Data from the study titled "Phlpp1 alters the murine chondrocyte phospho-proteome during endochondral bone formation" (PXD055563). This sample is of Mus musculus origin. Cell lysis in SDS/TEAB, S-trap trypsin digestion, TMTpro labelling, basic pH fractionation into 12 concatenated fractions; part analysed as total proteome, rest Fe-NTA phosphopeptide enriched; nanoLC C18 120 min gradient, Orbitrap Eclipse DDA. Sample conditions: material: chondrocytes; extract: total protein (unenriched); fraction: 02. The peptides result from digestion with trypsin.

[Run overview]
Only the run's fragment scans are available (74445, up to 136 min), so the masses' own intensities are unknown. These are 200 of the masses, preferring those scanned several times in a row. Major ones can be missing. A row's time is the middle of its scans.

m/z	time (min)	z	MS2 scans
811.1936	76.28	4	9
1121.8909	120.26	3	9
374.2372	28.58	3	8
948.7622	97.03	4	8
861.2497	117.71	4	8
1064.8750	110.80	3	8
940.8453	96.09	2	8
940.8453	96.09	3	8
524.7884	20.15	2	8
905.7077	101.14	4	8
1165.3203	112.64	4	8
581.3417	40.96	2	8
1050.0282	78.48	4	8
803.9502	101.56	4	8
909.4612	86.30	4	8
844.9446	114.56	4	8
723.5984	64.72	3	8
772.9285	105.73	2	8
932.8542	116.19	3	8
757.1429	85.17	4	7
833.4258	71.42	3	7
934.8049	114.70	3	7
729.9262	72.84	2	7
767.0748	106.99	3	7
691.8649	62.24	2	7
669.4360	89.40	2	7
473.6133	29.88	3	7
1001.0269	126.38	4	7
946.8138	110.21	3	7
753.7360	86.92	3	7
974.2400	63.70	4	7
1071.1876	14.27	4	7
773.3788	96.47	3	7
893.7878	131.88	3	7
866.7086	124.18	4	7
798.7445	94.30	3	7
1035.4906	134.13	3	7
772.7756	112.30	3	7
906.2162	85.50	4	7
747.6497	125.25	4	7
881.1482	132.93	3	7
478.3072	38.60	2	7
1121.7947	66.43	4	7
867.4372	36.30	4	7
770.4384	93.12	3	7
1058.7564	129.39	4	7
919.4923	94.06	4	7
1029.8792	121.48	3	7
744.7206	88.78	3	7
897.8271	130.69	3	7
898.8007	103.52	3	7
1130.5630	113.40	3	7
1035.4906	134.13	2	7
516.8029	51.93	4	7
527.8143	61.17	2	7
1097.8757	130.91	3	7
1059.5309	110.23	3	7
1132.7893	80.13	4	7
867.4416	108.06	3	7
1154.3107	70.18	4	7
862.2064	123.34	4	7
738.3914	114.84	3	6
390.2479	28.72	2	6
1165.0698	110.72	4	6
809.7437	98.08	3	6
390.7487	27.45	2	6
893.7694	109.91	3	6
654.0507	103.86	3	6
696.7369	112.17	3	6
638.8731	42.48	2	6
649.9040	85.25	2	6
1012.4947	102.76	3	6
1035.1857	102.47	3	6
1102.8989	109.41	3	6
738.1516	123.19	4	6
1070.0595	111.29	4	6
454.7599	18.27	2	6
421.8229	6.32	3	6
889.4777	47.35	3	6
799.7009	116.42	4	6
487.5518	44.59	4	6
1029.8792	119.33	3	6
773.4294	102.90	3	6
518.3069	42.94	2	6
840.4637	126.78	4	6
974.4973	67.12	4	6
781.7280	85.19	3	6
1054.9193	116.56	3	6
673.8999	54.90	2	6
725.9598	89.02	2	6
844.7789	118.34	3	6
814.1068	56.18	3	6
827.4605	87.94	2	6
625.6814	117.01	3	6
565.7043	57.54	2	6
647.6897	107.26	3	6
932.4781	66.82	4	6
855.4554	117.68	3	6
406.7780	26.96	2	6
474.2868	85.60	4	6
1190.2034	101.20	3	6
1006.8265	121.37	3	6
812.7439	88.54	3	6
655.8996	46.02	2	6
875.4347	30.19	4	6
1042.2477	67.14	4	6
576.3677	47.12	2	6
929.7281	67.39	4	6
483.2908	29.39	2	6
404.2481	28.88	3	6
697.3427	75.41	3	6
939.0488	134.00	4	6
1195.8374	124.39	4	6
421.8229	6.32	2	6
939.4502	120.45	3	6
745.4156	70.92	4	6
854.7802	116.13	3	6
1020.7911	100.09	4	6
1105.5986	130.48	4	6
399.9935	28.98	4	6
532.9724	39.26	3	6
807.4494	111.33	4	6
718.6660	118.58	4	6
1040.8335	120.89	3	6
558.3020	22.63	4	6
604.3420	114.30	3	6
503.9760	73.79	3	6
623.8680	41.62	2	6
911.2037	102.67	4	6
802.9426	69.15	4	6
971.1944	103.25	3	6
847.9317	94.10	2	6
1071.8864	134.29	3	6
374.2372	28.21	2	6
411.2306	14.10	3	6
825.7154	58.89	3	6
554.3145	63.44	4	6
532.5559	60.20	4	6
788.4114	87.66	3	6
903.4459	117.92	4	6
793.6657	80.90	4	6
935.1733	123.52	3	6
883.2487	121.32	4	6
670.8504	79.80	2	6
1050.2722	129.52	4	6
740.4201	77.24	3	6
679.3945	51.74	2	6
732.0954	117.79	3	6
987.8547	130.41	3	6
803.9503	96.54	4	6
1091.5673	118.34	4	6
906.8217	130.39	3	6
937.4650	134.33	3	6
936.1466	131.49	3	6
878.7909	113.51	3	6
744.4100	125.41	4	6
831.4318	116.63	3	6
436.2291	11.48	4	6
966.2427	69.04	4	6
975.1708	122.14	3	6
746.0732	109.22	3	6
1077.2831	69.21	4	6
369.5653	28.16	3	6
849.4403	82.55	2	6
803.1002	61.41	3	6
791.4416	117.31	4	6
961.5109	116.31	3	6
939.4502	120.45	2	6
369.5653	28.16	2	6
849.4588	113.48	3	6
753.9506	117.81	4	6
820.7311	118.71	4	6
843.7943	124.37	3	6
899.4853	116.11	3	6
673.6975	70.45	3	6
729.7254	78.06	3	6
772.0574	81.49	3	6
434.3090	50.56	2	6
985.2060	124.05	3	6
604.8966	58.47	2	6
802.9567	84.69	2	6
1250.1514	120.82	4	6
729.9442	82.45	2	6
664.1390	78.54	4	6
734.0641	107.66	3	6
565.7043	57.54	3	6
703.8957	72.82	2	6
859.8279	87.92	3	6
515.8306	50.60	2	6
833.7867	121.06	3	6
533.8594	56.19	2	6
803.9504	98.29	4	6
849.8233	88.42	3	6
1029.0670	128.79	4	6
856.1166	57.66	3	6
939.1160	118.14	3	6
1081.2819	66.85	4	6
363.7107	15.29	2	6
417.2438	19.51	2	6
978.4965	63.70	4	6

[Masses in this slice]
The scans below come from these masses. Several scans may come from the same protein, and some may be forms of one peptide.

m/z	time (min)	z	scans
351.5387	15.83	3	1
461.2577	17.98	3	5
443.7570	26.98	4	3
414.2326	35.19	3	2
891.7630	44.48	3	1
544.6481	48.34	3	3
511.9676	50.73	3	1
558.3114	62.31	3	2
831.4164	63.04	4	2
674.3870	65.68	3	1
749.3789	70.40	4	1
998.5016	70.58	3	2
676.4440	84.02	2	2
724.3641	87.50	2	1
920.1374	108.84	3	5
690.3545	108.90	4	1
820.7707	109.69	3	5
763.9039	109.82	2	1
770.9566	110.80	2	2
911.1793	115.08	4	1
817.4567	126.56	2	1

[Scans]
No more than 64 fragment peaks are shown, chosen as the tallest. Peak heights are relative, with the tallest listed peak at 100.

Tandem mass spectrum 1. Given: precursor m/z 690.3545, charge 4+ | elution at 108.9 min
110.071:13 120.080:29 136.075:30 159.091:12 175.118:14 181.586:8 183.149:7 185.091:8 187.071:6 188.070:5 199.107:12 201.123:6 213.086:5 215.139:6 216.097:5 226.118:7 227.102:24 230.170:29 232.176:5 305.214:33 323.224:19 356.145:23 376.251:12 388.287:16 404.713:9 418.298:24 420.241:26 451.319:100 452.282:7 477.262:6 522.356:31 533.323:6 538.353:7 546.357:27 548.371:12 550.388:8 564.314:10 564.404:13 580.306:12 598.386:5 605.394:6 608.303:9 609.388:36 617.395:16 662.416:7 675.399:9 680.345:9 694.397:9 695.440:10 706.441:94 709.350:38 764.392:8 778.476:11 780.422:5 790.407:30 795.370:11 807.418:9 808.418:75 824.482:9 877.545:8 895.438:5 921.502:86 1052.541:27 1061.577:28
Fragment assignments: 451.319 is y1 +K(tmtpro) | 522.356 is y2 +A | 609.388 is y3 +S | 706.441 is y4 +P | 1061.577 is y7 +PEE | 420.241 is b1 +(tmtpro)-N(deam) | 477.262 is b2 +G | 608.303 is b3 +M | 709.350 is b4 +T | 808.418 is b5 +V | 921.502 is b6 +L | 1052.541 is b7 +M | 790.407 is b5-H2O | 580.306 is a3 | 780.422 is a5 | 185.091 is internal PS | 187.071 is internal AD | 199.107 is internal PE-CO | 201.123 is internal TV | 216.097 is internal GSA | 227.102 is internal PE | 356.145 is internal PEE | 305.214 is cleaved tag
Candidate sequences:
1. (tmtpro)-N(deam)GMTVLMMGSADALPEEPSAK(tmtpro), probability 99%
From: Ubiquitin carboxyl-terminal hydrolase 14 (Usp14, Q9JMA1)

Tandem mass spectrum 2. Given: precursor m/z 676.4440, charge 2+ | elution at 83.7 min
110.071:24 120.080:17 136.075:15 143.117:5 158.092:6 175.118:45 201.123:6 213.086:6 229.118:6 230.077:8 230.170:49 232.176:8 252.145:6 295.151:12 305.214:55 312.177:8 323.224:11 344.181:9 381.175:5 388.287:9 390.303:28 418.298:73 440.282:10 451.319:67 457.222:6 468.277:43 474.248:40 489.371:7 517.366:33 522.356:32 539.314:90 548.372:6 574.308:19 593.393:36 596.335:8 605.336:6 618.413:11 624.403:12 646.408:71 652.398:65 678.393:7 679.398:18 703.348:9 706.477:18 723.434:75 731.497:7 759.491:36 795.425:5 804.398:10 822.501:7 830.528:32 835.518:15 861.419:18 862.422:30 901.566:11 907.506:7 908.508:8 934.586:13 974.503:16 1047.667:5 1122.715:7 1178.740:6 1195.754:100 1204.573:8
Fragment assignments: 451.319 is y1 +K(tmtpro) | 522.356 is y2 +A | 593.393 is y3 +A | 706.477 is y4 +I | 835.518 is y5 +E | 934.586 is y6 +V | 418.298 is b1 +(tmtpro)-L | 517.366 is b2 +V | 646.408 is b3 +E | 759.491 is b4 +I | 830.528 is b5 +A | 901.566 is b6 +A | 390.303 is a1 | 489.371 is a2 | 618.413 is a3 | 731.497 is a4 | 305.214 is cleaved tag
Candidate sequences:
1. (tmtpro)-LVEIAAK(tmtpro), probability 99%
From: Peroxisomal acyl-coenzyme A oxidase 1 (Acox1, Q9R0H0)
Likely also present: (tmtpro)-YAIAVNDLGTEYVHR [z=3] - 175.118 is y1 | 312.177 is y2 | 539.314 is b2 | 574.308 is y4 | 652.398 is b3 | 703.348 is y5 | 723.434 is b4 | 804.398 is y6 | 822.501 is b5 | 861.419 is y7 | 974.503 is y8

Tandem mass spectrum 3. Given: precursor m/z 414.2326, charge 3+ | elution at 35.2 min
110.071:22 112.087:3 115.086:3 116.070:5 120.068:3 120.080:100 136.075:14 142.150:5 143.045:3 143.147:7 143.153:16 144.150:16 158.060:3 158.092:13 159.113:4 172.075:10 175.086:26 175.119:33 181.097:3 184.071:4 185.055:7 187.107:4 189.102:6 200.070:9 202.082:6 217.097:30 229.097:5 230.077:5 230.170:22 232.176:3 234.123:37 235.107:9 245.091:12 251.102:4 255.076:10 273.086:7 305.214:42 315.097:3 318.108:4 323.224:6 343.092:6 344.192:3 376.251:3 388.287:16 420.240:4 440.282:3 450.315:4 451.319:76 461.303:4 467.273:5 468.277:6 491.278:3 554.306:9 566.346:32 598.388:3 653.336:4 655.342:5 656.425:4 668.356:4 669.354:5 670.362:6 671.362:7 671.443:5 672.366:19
Fragment assignments: none made
Candidate sequences: no confident match

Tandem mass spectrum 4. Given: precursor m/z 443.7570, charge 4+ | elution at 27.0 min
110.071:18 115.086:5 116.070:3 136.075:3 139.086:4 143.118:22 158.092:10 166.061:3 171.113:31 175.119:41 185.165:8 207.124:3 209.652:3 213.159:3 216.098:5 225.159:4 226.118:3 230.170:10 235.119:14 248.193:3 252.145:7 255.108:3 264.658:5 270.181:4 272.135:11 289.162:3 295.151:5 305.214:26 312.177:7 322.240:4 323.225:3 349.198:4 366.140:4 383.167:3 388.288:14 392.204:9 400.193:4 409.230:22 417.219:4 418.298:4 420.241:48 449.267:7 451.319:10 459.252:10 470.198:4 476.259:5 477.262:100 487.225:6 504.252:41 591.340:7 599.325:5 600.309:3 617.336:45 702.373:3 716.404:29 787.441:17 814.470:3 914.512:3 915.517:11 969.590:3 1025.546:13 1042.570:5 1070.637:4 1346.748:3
Fragment assignments: 175.119 is y1 +R | 312.177 is y2 +H | 409.230 is y3 +P | 969.590 is y5 +QK(tmtpro) | 1070.637 is y6 +T | 420.241 is b1 +(tmtpro)-D | 477.262 is b2 +G | 702.373 is b4 +PQ | 158.092 is y1-NH3 | 295.151 is y2-NH3 | 392.204 is y3-NH3 | 591.340 is y7-NH3^2 | 459.252 is b2-H2O | 1346.748 is b7-NH3 | 449.267 is a2 | 207.124 is internal PH-CO | 226.118 is internal PQ | 235.119 is internal PH | 110.071 is immonium H | 305.214 is cleaved tag
Candidate sequences:
1. (tmtpro)-DGPQTQK(tmtpro)PHR, probability 99%
From: Collagen alpha-2(XI) chain (Col11a2, Q64739)

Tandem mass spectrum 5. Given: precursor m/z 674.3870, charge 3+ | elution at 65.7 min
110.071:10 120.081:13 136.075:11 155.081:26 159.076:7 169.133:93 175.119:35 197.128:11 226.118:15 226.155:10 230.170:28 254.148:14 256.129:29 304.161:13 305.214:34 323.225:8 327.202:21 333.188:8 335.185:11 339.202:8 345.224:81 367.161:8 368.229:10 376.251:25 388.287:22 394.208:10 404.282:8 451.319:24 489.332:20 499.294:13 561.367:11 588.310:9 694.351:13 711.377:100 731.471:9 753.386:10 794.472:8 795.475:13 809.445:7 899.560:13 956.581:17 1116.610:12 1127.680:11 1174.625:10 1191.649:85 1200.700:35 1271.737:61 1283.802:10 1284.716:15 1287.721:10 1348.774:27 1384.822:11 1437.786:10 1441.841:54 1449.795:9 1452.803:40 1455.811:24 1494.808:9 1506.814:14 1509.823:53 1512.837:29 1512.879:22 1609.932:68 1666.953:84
Fragment assignments: 175.119 is y1 +R | 345.224 is y3 +GL | 711.377 is y7 | 1200.700 is y9 +GK(tmtpro) | 1271.737 is y10 +A | 1384.822 is y11 +L | 1441.841 is y12 +G | 1512.879 is y13 +A | 1609.932 is y14 +P | 1666.953 is y15 +G | 159.076 is b2 +TG | 256.129 is b3 +P | 694.351 is y7-NH3 | 394.208 is b5-H2O | 226.118 is internal GPA | 254.148 is internal GPV | 339.202 is internal PAGL | 367.161 is internal PGPD | 561.367 is internal AGK(tmtpro) | 305.214 is cleaved tag
Candidate sequences:
1. TGPVGPAGLAGK(tmtpro)PGPDGLR, probability 99%
From: Collagen alpha-2(XI) chain (Col11a2, Q64739)

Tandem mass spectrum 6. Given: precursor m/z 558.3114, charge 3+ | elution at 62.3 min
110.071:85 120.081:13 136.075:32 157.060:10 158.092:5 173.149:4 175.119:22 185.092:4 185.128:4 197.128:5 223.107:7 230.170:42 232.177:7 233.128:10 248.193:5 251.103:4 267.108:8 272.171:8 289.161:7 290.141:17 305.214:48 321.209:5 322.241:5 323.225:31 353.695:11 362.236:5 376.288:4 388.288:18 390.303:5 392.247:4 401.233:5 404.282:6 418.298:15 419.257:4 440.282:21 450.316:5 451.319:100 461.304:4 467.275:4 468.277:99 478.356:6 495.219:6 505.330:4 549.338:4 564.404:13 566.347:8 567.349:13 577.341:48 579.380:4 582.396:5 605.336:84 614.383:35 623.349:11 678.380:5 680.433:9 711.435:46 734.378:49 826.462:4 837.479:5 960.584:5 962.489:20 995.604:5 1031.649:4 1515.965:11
Fragment assignments: 451.319 is y1 +K(tmtpro) | 614.383 is y2 +Y | 711.435 is y3 +P | 826.462 is y4 +D | 468.277 is b1 +(tmtpro)-Y | 605.336 is b2 +H | 734.378 is b3 +E | 962.489 is b5 +LD | 440.282 is a1 | 577.341 is a2 | 267.108 is internal HE | 495.219 is internal HELD | 110.071 is immonium H | 136.075 is immonium Y | 305.214 is cleaved tag
Candidate sequences:
1. (tmtpro)-YHELDPYK(tmtpro), probability 99%
From: Box C/D snoRNA protein 1 (Znhit6, Q3UFB2)

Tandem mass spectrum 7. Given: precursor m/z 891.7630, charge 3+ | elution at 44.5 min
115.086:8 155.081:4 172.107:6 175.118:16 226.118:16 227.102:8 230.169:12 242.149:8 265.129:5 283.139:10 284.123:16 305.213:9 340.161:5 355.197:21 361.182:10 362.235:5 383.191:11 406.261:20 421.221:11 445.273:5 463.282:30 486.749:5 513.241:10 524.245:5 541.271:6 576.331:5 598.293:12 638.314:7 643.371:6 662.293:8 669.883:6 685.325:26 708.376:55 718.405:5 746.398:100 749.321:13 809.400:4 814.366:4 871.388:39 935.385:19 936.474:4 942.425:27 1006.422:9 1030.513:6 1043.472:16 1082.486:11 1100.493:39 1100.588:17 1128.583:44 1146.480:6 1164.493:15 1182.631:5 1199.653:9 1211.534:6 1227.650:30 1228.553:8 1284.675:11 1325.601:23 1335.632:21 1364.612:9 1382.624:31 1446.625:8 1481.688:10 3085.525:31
Fragment assignments: 175.118 is y1 +R | 361.182 is y3 +GE | 662.293 is y6 +GPM(ox) | 749.321 is y7 +S | 935.385 is y9 +GE | 1006.422 is y10 +A | 1164.493 is y12 +GT | 1446.625 is y15 +GPQ | 406.261 is b1 +(tmtpro)-T | 463.282 is b2 +G | 576.331 is b3 +P(ox) | 746.398 is b5 +P(ox)G | 1128.583 is b9 | 1227.650 is b10 +V | 1284.675 is b11 +G | 541.271 is y5-CH4SO | 598.293 is y6-CH4SO | 685.325 is y7-CH4SO | 871.388 is y9-CH4SO | 942.425 is y10-CH4SO | 1043.472 is y11-CH4SO | 1100.493 is y12-CH4SO | 1146.480 is y12-H2O | 1228.553 is y13-CH4SO | 1325.601 is y14-CH4SO | 1382.624 is y15-CH4SO | 1481.688 is y16-CH4SO | 814.366 is y17-NH3^2 | 445.273 is b2-H2O | 718.405 is a5 | 1100.588 is a9 | 1199.653 is a10 | 283.139 is internal GPQ | 284.123 is internal GP(ox)P(ox) | 340.161 is internal GPQG | 383.191 is internal P(ox)P(ox)GV | 305.213 is cleaved tag
Candidate sequences:
1. (tmtpro)-TGP(ox)P(ox)GP(ox)P(ox)GVVGPQGTAGESGPM(ox)GER, probability 60%
2. (tmtpro)-TGP(ox)P(ox)GP(ox)P(ox)GVVGPQGTAGESGP(ox)MGER, probability 15%
From: Collagen alpha-2(XI) chain (Col11a2, Q64739), if the peptide is right

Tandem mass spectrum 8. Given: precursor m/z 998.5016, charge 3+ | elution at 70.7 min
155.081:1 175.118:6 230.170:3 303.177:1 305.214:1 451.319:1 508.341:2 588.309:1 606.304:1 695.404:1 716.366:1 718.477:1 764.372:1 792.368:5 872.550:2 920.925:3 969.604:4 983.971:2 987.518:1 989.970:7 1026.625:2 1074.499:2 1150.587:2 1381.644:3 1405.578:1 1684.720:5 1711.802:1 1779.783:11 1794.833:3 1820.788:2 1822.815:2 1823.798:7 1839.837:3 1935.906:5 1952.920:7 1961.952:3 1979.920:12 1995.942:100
Fragment assignments: 451.319 is y1 +K(tmtpro) | 508.341 is y2 +G | 718.477 is y4 +PL | 872.550 is y6 +PG | 969.604 is y7 +P | 1026.625 is y8 +G | 606.304 is b3 +(tmtpro)-GED | 792.368 is b5 +GE | 1074.499 is b8 +PGQ | 764.372 is a5 | 305.214 is cleaved tag
Candidate sequences:
1. (tmtpro)-GEDGEPGQPGSPGPTGENGPPGPLGK(tmtpro), probability 90%
From: Collagen alpha-2(XI) chain (Col11a2, Q64739)

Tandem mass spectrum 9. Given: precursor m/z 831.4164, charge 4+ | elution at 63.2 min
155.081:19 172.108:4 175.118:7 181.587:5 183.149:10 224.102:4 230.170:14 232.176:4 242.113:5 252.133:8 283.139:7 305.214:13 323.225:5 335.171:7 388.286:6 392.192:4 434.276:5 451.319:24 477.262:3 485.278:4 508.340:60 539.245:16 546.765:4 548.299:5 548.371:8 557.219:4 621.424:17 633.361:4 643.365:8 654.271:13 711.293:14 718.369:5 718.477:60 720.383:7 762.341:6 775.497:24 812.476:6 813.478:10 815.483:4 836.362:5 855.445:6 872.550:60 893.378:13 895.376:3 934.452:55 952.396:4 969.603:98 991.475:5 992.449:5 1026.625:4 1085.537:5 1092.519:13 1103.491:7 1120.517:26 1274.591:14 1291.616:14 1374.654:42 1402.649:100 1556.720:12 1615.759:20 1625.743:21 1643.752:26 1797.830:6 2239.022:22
Against scan 8, this peptide measures about 329.15 Da heavier. Shared peaks include that scan's y1, y2, y4, y6, y7 and y8.
Fragment assignments: 451.319 is y1 +K(tmtpro) | 508.340 is y2 +G | 621.424 is y3 +L | 718.477 is y4 +P | 775.497 is y5 +G | 872.550 is y6 +P | 969.603 is y7 +P | 1026.625 is y8 +G | 477.262 is b2 +(tmtpro)-GD | 633.361 is b3 +R | 934.452 is b6 +GED | 991.475 is b7 +G | 1120.517 is b8 +E | 1274.591 is b10 +PG | 1402.649 is b11 +Q | 1556.720 is b13 +PG | 1643.752 is b14 +S | 1797.830 is b16 +PG | 1103.491 is b8-NH3 | 1625.743 is b14-H2O | 1092.519 is a8 | 1374.654 is a11 | 1615.759 is a14 | 155.081 is internal PG | 224.102 is internal PGS-H2O | 242.113 is internal PGS | 252.133 is internal PGP | 283.139 is internal PGQ | 539.245 is internal PGPTGE | 557.219 is internal PTGEN(deam)G | 305.214 is cleaved tag
Candidate sequences:
1. (tmtpro)-GDRGEDGEPGQPGSPGPTGEN(deam)GPPGPLGK(tmtpro), probability 90%
From: Collagen alpha-2(XI) chain (Col11a2, Q64739)

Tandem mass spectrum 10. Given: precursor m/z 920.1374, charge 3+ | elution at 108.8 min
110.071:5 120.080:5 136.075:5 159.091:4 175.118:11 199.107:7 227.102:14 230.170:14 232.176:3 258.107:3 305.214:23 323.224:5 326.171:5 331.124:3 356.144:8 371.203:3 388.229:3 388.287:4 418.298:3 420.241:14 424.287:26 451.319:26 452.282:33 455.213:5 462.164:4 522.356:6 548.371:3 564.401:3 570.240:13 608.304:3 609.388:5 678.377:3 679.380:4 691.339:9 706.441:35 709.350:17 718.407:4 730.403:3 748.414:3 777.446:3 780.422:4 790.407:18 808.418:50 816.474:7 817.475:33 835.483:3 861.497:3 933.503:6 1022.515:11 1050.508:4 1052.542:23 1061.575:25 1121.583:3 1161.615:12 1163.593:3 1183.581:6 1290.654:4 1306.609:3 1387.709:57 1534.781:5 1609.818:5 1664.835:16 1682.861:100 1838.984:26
Same neutral mass as scan 1, in a different charge state and at about the same time. The peaks in common include that scan's b4, b5, b7, y1, y2, y3, y4 and y7.
Fragment assignments: 451.319 is y1 +K(tmtpro) | 522.356 is y2 +A | 609.388 is y3 +S | 706.441 is y4 +P | 835.483 is y5 +E | 1061.575 is y7 +PE | 420.241 is b1 +(tmtpro)-N(deam) | 608.304 is b3 +GM | 709.350 is b4 +T | 808.418 is b5 +V | 1052.542 is b7 +LM | 1183.581 is b8 +M | 817.475 is y5-H2O | 691.339 is b4-H2O | 790.407 is b5-H2O | 780.422 is a5 | 258.107 is internal ADA | 331.124 is internal GSAD | 356.144 is internal PEE | 305.214 is cleaved tag
Candidate sequences:
1. (tmtpro)-N(deam)GMTVLMMGSADALPEEPSAK(tmtpro), probability 99%
From: Ubiquitin carboxyl-terminal hydrolase 14 (Usp14, Q9JMA1)

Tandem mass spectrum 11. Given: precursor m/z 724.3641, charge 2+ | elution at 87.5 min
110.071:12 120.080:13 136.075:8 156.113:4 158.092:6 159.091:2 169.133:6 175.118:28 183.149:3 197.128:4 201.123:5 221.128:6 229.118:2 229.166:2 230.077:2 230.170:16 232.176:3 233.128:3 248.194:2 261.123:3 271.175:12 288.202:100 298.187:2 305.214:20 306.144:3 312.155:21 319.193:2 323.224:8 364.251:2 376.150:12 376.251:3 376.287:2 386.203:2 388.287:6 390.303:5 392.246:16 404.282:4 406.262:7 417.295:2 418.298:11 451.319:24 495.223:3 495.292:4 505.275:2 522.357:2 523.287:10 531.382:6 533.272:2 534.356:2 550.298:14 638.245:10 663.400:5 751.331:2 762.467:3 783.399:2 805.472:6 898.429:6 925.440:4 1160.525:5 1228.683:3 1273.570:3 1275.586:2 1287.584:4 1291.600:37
Fragment assignments: 175.118 is y1 +R | 288.202 is y2 +I | 550.298 is y4 +FD | 925.440 is y7 +PYD | 392.246 is b1 +(tmtpro)-S | 523.287 is b2 +M | 783.399 is b4 +PY | 898.429 is b5 +D | 1160.525 is b7 +FD | 158.092 is y1-NH3 | 271.175 is y2-NH3 | 386.203 is y3-NH3 | 533.272 is y4-NH3 | 505.275 is b2-H2O | 364.251 is a1 | 495.292 is a2 | 201.123 is internal DI-CO | 229.118 is internal DI | 233.128 is internal PY-CO | 261.123 is internal PY | 376.150 is internal PYD | 638.245 is internal PYDFD | 751.331 is internal PYDFDI | 120.080 is immonium F | 136.075 is immonium Y | 305.214 is cleaved tag
Candidate sequences:
1. (tmtpro)-SMPYDFDIR, probability 99%
From: Extracellular sulfatase Sulf-1 (Sulf1, Q8K007)

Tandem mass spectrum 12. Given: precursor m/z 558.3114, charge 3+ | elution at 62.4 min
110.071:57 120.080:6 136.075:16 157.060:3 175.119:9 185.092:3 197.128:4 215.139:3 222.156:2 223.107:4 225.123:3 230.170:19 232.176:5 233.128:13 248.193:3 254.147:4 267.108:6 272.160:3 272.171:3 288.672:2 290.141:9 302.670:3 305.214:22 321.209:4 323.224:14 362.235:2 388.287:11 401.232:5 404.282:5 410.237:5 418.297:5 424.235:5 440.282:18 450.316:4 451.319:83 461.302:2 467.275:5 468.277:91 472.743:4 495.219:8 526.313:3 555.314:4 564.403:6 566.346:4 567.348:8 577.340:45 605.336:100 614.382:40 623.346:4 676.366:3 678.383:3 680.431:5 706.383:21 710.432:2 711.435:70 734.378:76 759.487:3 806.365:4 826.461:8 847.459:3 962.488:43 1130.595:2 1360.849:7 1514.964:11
Same precursor as scan 6 and at about the same time. The peaks in common include scan 6's b1, b2, b3, b5, y1, y2, y3 and y4.
Fragment assignments: 451.319 is y1 +K(tmtpro) | 614.382 is y2 +Y | 711.435 is y3 +P | 826.461 is y4 +D | 468.277 is b1 +(tmtpro)-Y | 605.336 is b2 +H | 734.378 is b3 +E | 847.459 is b4 +L | 424.235 is b4^2 | 962.488 is b5 +D | 472.743 is b5-H2O^2 | 440.282 is a1 | 577.340 is a2 | 706.383 is a3 | 267.108 is internal HE | 495.219 is internal HELD | 110.071 is immonium H | 136.075 is immonium Y | 305.214 is cleaved tag
Candidate sequences:
1. (tmtpro)-YHELDPYK(tmtpro), probability 99%
From: Box C/D snoRNA protein 1 (Znhit6, Q3UFB2)

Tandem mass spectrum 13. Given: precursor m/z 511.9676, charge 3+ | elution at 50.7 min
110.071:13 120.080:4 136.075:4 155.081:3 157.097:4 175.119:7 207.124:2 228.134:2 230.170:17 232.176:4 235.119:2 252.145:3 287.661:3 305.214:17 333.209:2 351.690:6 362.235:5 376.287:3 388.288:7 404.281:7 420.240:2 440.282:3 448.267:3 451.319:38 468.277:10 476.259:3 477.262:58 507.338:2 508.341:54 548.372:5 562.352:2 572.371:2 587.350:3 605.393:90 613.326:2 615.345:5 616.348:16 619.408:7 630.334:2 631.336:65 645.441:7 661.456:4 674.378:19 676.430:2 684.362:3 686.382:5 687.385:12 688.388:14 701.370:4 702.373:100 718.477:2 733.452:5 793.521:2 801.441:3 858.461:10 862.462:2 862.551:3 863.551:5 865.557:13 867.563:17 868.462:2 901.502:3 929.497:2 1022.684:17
Fragment assignments: 451.319 is y1 +K(tmtpro) | 508.341 is y2 +G | 605.393 is y3 +P | 676.430 is y4 +A | 733.452 is y5 +G | 362.235 is b1 +(tmtpro)-G | 477.262 is b2 +D | 631.336 is b4 +PG | 702.373 is b5 +A | 801.441 is b6 +V | 858.461 is b7 +G | 929.497 is b8 +A | 613.326 is b4-H2O | 684.362 is b5-H2O | 674.378 is a5 | 901.502 is a8 | 155.081 is internal PG | 157.097 is internal VG | 228.134 is internal GAV | 305.214 is cleaved tag
Candidate sequences:
1. (tmtpro)-GDPGAVGAPGK(tmtpro), probability 99%
From: Collagen alpha-2(XI) chain (Col11a2, Q64739)

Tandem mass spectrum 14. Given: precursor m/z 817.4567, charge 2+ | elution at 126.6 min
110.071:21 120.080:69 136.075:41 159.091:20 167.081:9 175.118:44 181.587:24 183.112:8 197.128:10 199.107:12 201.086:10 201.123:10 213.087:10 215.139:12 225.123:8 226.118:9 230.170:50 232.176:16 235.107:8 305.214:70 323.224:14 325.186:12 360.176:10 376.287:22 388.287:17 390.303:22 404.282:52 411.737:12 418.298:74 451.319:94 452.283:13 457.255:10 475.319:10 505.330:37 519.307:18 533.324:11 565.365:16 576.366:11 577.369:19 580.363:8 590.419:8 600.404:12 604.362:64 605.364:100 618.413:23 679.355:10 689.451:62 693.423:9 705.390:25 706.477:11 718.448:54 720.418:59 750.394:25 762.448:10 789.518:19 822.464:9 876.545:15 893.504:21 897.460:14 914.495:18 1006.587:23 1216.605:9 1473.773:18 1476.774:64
Fragment assignments: 175.118 is y1 +R | 720.418 is y5 | 1216.605 is y9 | 418.298 is b1 +(tmtpro)-L | 565.365 is b2 +F | 914.495 is b5 +AYD | 457.255 is y3-NH3 | 390.303 is a1 | 120.080 is immonium F | 136.075 is immonium Y | 159.091 is immonium W | 305.214 is cleaved tag
Candidate sequences:
1. (tmtpro)-LFAYDVFWLR, probability 90%
From: Tubulin--tyrosine ligase-like protein 12 (Ttll12, Q3UDE2)
Likely also present: (tmtpro)-IFQEALIQITLPTVQK(tmtpro) [z=3] - 451.319 is y1 | 693.423 is b3 | 822.464 is b4 | 876.545 is y5 | 893.504 is b5 | 1006.587 is b6

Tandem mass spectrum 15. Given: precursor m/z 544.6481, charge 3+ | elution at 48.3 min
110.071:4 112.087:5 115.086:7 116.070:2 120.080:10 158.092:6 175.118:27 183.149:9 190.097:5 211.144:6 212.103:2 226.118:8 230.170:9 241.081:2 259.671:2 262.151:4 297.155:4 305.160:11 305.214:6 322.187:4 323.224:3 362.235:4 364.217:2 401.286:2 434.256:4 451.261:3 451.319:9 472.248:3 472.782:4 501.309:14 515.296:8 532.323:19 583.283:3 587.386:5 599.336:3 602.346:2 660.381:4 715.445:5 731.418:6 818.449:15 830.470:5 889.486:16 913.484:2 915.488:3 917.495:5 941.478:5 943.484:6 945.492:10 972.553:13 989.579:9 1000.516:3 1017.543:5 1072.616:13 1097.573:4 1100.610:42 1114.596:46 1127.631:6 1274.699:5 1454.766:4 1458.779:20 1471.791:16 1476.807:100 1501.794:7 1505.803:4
Fragment assignments: 175.118 is y1 +R | 322.187 is y2 +F | 532.323 is y4 +PI | 660.381 is y5 +Q | 731.418 is y6 +A | 818.449 is y7 +S | 889.486 is y8 +A | 1017.543 is y9 +Q | 1114.596 is y10 +P | 362.235 is b1 +(tmtpro)-G | 259.671 is b2^2 +R | 451.261 is b6^2 | 972.553 is b7 +A | 1100.610 is b8 +Q | 599.336 is b9^2 +P | 158.092 is y1-NH3 | 305.160 is y2-NH3 | 515.296 is y4-NH3 | 1000.516 is y9-NH3 | 1097.573 is y10-NH3 | 501.309 is b2-NH3 | 1072.616 is a8 | 183.149 is internal PI-CO | 211.144 is internal PI | 226.118 is internal PQ | 297.155 is internal PQA | 583.283 is internal PQASAQ | 112.087 is immonium R-NH3 | 120.080 is immonium F | 305.214 is cleaved tag
Candidate sequences:
1. (tmtpro)-GRPQASAQPIFR, probability 99%
From: Collagen alpha-2(XI) chain (Col11a2, Q64739)

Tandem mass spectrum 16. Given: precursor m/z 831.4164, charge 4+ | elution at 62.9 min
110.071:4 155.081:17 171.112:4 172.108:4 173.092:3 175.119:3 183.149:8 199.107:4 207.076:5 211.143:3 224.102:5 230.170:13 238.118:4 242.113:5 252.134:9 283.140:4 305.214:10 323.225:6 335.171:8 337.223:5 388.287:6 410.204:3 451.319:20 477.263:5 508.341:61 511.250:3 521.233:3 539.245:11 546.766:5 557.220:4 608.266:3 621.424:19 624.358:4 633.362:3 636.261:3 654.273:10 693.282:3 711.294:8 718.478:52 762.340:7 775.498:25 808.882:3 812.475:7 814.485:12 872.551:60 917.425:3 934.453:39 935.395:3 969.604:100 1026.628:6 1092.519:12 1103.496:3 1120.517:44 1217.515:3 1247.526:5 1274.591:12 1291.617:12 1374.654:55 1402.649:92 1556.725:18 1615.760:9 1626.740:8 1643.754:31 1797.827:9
Same precursor as scan 9 and at about the same time. Recurring here: that scan's y1, y2, y3, y4, y5, y6, y7 and y8.
Fragment assignments: 451.319 is y1 +K(tmtpro) | 508.341 is y2 +G | 621.424 is y3 +L | 718.478 is y4 +P | 775.498 is y5 +G | 872.551 is y6 +P | 969.604 is y7 +P | 1026.628 is y8 +G | 477.263 is b2 +(tmtpro)-GD | 633.362 is b3 +R | 934.453 is b6 +GED | 1120.517 is b8 +GE | 1274.591 is b10 +PG | 1402.649 is b11 +Q | 1556.725 is b13 +PG | 1643.754 is b14 +S | 1797.827 is b16 +PG | 917.425 is b6-NH3 | 1103.496 is b8-NH3 | 1626.740 is b14-NH3 | 1092.519 is a8 | 1374.654 is a11 | 1615.760 is a14 | 155.081 is internal PG | 171.112 is internal LG | 183.149 is internal PL-CO | 199.107 is internal PT | 211.143 is internal PL | 224.102 is internal PGS-H2O | 242.113 is internal PGS | 252.134 is internal PGP | 283.140 is internal PGQ | 410.204 is internal PGPTG | 539.245 is internal PGPTGE | 557.220 is internal PTGEN(deam)G | 305.214 is cleaved tag
Candidate sequences:
1. (tmtpro)-GDRGEDGEPGQPGSPGPTGEN(deam)GPPGPLGK(tmtpro), probability 90%
From: Collagen alpha-2(XI) chain (Col11a2, Q64739)

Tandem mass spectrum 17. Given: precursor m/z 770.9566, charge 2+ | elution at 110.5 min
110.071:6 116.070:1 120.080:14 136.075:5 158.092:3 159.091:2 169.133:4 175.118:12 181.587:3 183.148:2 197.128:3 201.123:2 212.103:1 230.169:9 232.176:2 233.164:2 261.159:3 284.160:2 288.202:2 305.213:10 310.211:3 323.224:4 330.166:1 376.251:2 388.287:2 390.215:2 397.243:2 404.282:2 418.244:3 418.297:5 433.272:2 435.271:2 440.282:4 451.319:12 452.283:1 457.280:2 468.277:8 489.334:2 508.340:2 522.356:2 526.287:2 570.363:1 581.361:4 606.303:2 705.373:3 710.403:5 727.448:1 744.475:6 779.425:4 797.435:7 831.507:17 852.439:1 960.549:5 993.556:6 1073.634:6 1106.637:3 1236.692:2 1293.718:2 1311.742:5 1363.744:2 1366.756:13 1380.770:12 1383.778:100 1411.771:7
Fragment assignments: 175.118 is y1 +R | 288.202 is y2 +L | 435.271 is y3 +F | 744.475 is y6 +PVL | 831.507 is y7 +S | 960.549 is y8 +E | 1073.634 is y9 +I | 468.277 is b1 +(tmtpro)-Y | 581.361 is b2 +I | 710.403 is b3 +E | 797.435 is b4 +S | 993.556 is b6 +PV | 1106.637 is b7 +L | 158.092 is y1-NH3 | 418.244 is y3-NH3 | 727.448 is y6-NH3 | 779.425 is b4-H2O | 440.282 is a1 | 284.160 is internal SPV | 310.211 is internal PVL | 330.166 is internal IES | 397.243 is internal SPVL | 457.280 is internal PVLF | 570.363 is internal PVLFL | 120.080 is immonium F | 136.075 is immonium Y | 305.213 is cleaved tag
Candidate sequences:
1. (tmtpro)-YIESPVLFLR, probability 99%
From: Tubulin--tyrosine ligase-like protein 12 (Ttll12, Q3UDE2)

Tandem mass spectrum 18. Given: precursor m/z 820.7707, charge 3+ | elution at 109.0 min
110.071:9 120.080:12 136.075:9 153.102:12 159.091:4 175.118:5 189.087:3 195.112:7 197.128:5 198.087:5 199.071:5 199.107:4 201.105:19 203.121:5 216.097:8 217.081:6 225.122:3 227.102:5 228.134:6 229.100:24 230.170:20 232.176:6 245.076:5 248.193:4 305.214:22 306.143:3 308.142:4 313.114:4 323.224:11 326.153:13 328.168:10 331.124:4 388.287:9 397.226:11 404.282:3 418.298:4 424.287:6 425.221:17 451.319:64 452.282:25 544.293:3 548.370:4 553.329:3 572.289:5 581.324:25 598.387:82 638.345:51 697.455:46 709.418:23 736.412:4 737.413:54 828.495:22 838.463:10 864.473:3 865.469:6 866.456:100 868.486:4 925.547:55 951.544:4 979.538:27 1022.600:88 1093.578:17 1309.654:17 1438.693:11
Fragment assignments: 451.319 is y1 +K(tmtpro) | 598.387 is y2 +F | 697.455 is y3 +V | 828.495 is y4 +M | 925.547 is y5 +P | 1022.600 is y6 +P | 452.282 is b1 +(tmtpro)-F | 581.324 is b2 +E | 638.345 is b3 +G | 737.413 is b4 +V | 866.456 is b5 +E | 979.538 is b6 +L | 1093.578 is b7 +N | 1309.654 is b9 +TD | 1438.693 is b10 +E | 424.287 is a1 | 553.329 is a2 | 709.418 is a4 | 838.463 is a5 | 951.544 is a6 | 189.087 is internal TD-CO | 195.112 is internal PP | 198.087 is internal NT-H2O | 199.071 is internal TD-H2O | 199.107 is internal EP-CO | 201.105 is internal PM-CO | 216.097 is internal NT | 217.081 is internal TD | 227.102 is internal EP | 228.134 is internal LN | 229.100 is internal PM | 245.076 is internal DE | 313.114 is internal NTD-H2O | 326.153 is internal PPM | 328.168 is internal PMV | 331.124 is internal NTD | 425.221 is internal PPMV | 572.289 is internal PPMVF | 120.080 is immonium F | 305.214 is cleaved tag
Candidate sequences:
1. (tmtpro)-FEGVELNTDEPPMVFK(tmtpro), probability 99%
From: Ubiquitin carboxyl-terminal hydrolase 14 (Usp14, Q9JMA1)

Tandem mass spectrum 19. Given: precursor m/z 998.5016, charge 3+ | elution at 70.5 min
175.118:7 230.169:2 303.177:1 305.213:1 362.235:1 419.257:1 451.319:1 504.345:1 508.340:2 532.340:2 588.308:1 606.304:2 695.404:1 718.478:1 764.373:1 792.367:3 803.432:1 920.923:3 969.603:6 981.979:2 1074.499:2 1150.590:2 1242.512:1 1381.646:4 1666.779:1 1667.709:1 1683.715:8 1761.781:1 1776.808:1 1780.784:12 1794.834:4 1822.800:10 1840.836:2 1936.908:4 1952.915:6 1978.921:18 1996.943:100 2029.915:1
The same precursor as scan 8 and at about the same time. The peaks in common include that scan's b3, b5, b8, y1, y2, y4 and y7.
Fragment assignments: 451.319 is y1 +K(tmtpro) | 508.340 is y2 +G | 718.478 is y4 +PL | 969.603 is y7 +PPG | 362.235 is b1 +(tmtpro)-G | 606.304 is b3 +ED | 792.367 is b5 +GE | 1074.499 is b8 +PGQ | 764.373 is a5 | 305.213 is cleaved tag
Candidate sequences:
1. (tmtpro)-GEDGEPGQPGSPGPTGENGPPGPLGK(tmtpro), probability 90%
From: Collagen alpha-2(XI) chain (Col11a2, Q64739)

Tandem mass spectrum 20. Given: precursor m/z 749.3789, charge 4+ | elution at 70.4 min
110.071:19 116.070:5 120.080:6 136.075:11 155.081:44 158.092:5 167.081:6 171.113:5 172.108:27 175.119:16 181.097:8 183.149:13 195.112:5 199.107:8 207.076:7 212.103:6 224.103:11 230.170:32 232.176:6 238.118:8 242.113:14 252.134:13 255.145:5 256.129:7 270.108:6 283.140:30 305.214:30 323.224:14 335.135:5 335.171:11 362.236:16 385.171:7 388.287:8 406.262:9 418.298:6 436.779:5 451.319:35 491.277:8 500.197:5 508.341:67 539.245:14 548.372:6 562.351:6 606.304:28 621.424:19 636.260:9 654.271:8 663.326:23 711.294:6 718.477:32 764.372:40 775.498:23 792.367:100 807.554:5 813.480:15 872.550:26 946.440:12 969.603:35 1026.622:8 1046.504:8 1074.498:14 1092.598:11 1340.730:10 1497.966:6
Relative to scan 8, the neutral mass is about 1.00 Da heavier. The peaks in common include that scan's b5, b8, y1, y2, y4, y6, y7 and y8.
Fragment assignments: 451.319 is y1 +K(tmtpro) | 508.341 is y2 +G | 621.424 is y3 +L | 718.477 is y4 +P | 775.498 is y5 +G | 872.550 is y6 +P | 436.779 is y6^2 | 969.603 is y7 +P | 1026.622 is y8 +G | 362.236 is b1 +(tmtpro)-G | 491.277 is b2 +E | 606.304 is b3 +D | 663.326 is b4 +G | 792.367 is b5 +E | 946.440 is b7 +PG | 1074.498 is b8 +Q | 764.372 is a5 | 1046.504 is a8 | 155.081 is internal PG | 171.113 is internal LG | 181.097 is internal PT-H2O | 195.112 is internal PP | 199.107 is internal PT | 224.103 is internal PGS-H2O | 238.118 is internal GPT-H2O | 242.113 is internal PGS | 252.134 is internal PGP | 256.129 is internal GPT | 270.108 is internal N(deam)GP | 283.140 is internal PGQ | 385.171 is internal PTGE | 500.197 is internal PTGEN(deam) | 539.245 is internal PGPTGE | 305.214 is cleaved tag
Candidate sequences:
1. (tmtpro)-GEDGEPGQPGSPGPTGEN(deam)GPPGPLGK(tmtpro), probability 90%
From: Collagen alpha-2(XI) chain (Col11a2, Q64739)

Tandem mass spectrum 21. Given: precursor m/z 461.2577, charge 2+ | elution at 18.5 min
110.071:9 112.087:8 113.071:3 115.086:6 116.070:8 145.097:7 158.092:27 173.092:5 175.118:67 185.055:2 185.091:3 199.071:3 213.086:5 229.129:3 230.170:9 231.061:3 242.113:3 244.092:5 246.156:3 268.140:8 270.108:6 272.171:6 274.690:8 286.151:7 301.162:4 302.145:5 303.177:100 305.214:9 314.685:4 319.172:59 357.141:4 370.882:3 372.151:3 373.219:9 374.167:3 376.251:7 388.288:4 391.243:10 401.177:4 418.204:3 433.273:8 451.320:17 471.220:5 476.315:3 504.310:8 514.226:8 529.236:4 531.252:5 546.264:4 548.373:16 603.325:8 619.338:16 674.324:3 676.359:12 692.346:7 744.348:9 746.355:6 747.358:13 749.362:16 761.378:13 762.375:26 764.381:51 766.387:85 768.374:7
Fragment assignments: 175.118 is y1 +R | 246.156 is y2 +A | 303.177 is y3 +G | 418.204 is y4 +D | 546.264 is y6 +GA | 376.251 is b1 +(tmtpro)-A | 433.273 is b2 +G | 504.310 is b3 +A | 619.338 is b4 +D | 676.359 is b5 +G | 158.092 is y1-NH3 | 229.129 is y2-NH3 | 286.151 is y3-NH3 | 401.177 is y4-NH3 | 529.236 is y6-NH3 | 476.315 is a3 | 244.092 is internal GAD | 112.087 is immonium R-NH3 | 305.214 is cleaved tag
Candidate sequences:
1. (tmtpro)-AGADGAR, probability 98%
From: Collagen alpha-2(XI) chain (Col11a2, Q64739)

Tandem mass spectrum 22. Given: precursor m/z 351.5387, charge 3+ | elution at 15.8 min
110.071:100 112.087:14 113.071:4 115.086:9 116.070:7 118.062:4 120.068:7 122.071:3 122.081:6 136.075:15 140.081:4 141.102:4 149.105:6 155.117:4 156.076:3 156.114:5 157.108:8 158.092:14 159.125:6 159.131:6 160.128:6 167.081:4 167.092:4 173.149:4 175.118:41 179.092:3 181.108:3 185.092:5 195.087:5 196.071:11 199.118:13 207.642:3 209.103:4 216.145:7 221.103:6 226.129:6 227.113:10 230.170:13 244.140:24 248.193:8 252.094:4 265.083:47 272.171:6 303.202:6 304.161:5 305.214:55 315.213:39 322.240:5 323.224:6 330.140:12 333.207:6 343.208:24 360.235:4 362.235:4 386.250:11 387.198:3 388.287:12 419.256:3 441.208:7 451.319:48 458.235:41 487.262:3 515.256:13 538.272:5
Fragment assignments: 451.319 is y1 +K(tmtpro) | 244.140 is b2 +RS | 343.208 is b3 +V | 458.235 is b4 +D | 515.256 is b5 +G | 226.129 is b2-H2O | 227.113 is b2-NH3 | 441.208 is b4-NH3 | 216.145 is a2 | 315.213 is a3 | 487.262 is a5 | 112.087 is immonium R-NH3 | 305.214 is cleaved tag
Candidate sequences:
1. RSVDGSK(tmtpro), probability 98%
From: Collagen alpha-2(XI) chain (Col11a2, Q64739)

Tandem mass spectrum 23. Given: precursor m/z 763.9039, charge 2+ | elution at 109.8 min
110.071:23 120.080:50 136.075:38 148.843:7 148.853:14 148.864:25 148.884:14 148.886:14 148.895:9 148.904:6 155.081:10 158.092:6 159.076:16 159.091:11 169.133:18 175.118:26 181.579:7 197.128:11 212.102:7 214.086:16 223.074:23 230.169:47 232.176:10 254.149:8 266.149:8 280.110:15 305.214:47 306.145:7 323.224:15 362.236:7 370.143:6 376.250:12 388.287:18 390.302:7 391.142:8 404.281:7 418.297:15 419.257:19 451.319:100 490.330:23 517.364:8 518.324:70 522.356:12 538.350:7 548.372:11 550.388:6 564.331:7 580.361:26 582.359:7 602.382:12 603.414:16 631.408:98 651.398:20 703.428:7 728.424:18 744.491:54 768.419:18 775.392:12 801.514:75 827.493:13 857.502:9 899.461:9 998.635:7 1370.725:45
Fragment assignments: 223.074 is y2 +M(ox)G | 370.143 is y3 +F | 362.236 is b1 +(tmtpro)-G | 419.257 is b2 +G | 518.324 is b3 +V | 631.408 is b4 +L | 744.491 is b5 +L | 801.514 is b6 +G | 159.076 is y2-CH4SO | 306.145 is y3-CH4SO | 490.330 is a3 | 603.414 is a4 | 254.149 is internal GPV | 120.080 is immonium F | 305.214 is cleaved tag
Candidate sequences:
1. (tmtpro)-GGVLLGPVC(cam)FM(ox)G, probability 99%
From: Collagen alpha-2(XI) chain (Col11a2, Q64739)

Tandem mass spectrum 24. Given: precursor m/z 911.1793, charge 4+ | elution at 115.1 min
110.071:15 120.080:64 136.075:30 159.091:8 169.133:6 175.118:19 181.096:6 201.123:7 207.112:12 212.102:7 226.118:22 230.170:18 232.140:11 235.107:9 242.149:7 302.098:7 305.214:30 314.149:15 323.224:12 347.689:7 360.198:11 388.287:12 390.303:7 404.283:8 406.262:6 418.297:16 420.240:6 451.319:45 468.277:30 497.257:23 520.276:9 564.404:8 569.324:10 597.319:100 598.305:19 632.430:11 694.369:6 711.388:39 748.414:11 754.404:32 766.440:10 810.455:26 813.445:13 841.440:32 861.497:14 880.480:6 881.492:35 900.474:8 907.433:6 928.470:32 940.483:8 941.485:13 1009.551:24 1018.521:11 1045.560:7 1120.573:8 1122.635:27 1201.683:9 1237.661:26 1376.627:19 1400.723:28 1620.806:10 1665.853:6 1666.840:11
Fragment assignments: 175.118 is y1 +R | 232.140 is y2 +G | 360.198 is y3 +Q | 497.257 is y4 +H | 598.305 is y5 +T | 711.388 is y6 +L | 810.455 is y7 +V | 881.492 is y8 +A | 1009.551 is y9 +Q | 1122.635 is y10 +L | 1237.661 is y11 +D | 1400.723 is y12 +Y | 1620.806 is y14 +GY | 468.277 is b1 +(tmtpro)-Y | 597.319 is b2 +E | 694.369 is b3 +P | 841.440 is b4 +F | 928.470 is b5 +S | 1376.627 is b9 | 569.324 is a2 | 813.445 is a4 | 900.474 is a5 | 207.112 is internal FS-CO | 235.107 is internal FS | 242.149 is internal LQ | 302.098 is internal ADD | 110.071 is immonium H | 120.080 is immonium F | 136.075 is immonium Y | 305.214 is cleaved tag
Candidate sequences:
1. (tmtpro)-YEPFSFADDIGSNNC(cam)GYYDLQAVLTHQGR, probability 99%
From: Ubiquitin carboxyl-terminal hydrolase 14 (Usp14, Q9JMA1)

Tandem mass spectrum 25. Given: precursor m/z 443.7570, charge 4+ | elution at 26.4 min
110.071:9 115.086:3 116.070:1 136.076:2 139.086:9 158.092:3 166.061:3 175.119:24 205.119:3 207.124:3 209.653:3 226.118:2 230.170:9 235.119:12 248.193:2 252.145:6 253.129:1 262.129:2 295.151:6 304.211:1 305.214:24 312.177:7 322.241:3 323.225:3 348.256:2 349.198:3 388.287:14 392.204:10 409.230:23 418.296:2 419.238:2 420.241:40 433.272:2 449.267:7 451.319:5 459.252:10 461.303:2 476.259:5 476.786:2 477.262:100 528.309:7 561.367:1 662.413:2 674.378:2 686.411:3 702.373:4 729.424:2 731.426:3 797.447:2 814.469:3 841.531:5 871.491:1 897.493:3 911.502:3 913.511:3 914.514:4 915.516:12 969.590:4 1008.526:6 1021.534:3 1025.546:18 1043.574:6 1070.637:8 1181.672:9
Same precursor as scan 4. The peaks in common include scan 4's b1, b2, b4, y1, y2, y3, y5 and y6.
Fragment assignments: 175.119 is y1 +R | 312.177 is y2 +H | 409.230 is y3 +P | 205.119 is y3^2 | 841.531 is y4 +K(tmtpro) | 969.590 is y5 +Q | 1070.637 is y6 +T | 420.241 is b1 +(tmtpro)-D | 477.262 is b2 +G | 702.373 is b4 +PQ | 158.092 is y1-NH3 | 295.151 is y2-NH3 | 392.204 is y3-NH3 | 476.786 is y5-NH3^2 | 1181.672 is y7-NH3 | 459.252 is b2-H2O | 449.267 is a2 | 674.378 is a4 | 207.124 is internal PH-CO | 226.118 is internal PQ | 235.119 is internal PH | 561.367 is internal QK(tmtpro) | 662.413 is internal TQK(tmtpro) | 110.071 is immonium H | 305.214 is cleaved tag
Candidate sequences:
1. (tmtpro)-DGPQTQK(tmtpro)PHR, probability 99%
From: Collagen alpha-2(XI) chain (Col11a2, Q64739)

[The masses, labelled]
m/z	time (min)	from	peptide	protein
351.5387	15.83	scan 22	RSVDGSK(tmtpro)	Col11a2
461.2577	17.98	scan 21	(tmtpro)-AGADGAR	Col11a2
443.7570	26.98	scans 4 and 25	(tmtpro)-DGPQTQK(tmtpro)PHR	Col11a2
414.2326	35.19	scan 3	unlabelled	-
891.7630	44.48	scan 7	(tmtpro)-TGP(ox)P(ox)GP(ox)P(ox)GVVGPQGTAGESGPM(ox)GER (uncertain)	Col11a2, if the peptide is right
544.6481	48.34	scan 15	(tmtpro)-GRPQASAQPIFR	Col11a2
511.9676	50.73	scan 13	(tmtpro)-GDPGAVGAPGK(tmtpro)	Col11a2
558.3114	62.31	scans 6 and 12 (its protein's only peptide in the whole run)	(tmtpro)-YHELDPYK(tmtpro)	Znhit6 (rests on one peptide)
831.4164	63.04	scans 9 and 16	(tmtpro)-GDRGEDGEPGQPGSPGPTGEN(deam)GPPGPLGK(tmtpro)	Col11a2
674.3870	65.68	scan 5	TGPVGPAGLAGK(tmtpro)PGPDGLR	Col11a2
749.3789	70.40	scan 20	(tmtpro)-GEDGEPGQPGSPGPTGEN(deam)GPPGPLGK(tmtpro)	Col11a2
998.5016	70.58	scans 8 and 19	(tmtpro)-GEDGEPGQPGSPGPTGENGPPGPLGK(tmtpro)	Col11a2
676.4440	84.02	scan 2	(tmtpro)-LVEIAAK(tmtpro)	Acox1
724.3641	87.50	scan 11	(tmtpro)-SMPYDFDIR	Sulf1
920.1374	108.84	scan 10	(tmtpro)-N(deam)GMTVLMMGSADALPEEPSAK(tmtpro)	Usp14
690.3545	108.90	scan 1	(tmtpro)-N(deam)GMTVLMMGSADALPEEPSAK(tmtpro)	Usp14
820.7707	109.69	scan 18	(tmtpro)-FEGVELNTDEPPMVFK(tmtpro)	Usp14
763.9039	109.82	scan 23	(tmtpro)-GGVLLGPVC(cam)FM(ox)G	Col11a2
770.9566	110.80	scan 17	(tmtpro)-YIESPVLFLR	Ttll12
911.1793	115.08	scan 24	(tmtpro)-YEPFSFADDIGSNNC(cam)GYYDLQAVLTHQGR	Usp14
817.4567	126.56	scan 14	(tmtpro)-LFAYDVFWLR	Ttll12

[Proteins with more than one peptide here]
- Scans 1, 10, 18 and 24: 3 peptides of Ubiquitin carboxyl-terminal hydrolase 14 (Usp14, Q9JMA1). These scans cover residues 15-30, 65-85 and 400-428 of its 493 residues.
- Scans 4, 5, 8, 9, 13, 15, 16, 19, 20, 21, 22, 23 and 25: 9 peptides of Collagen alpha-2(XI) chain (Col11a2, Q64739). These scans cover residues 129-140, 234-243, 540-546, 1291-1319, 1339-1368, 1514-1520 and 1725-1736 of its 1736 residues. Scan 7 may belong here too.
- Scans 14 and 17: 2 peptides of Tubulin--tyrosine ligase-like protein 12 (Ttll12, Q3UDE2). These scans cover residues 447-456 and 480-489 of its 639 residues.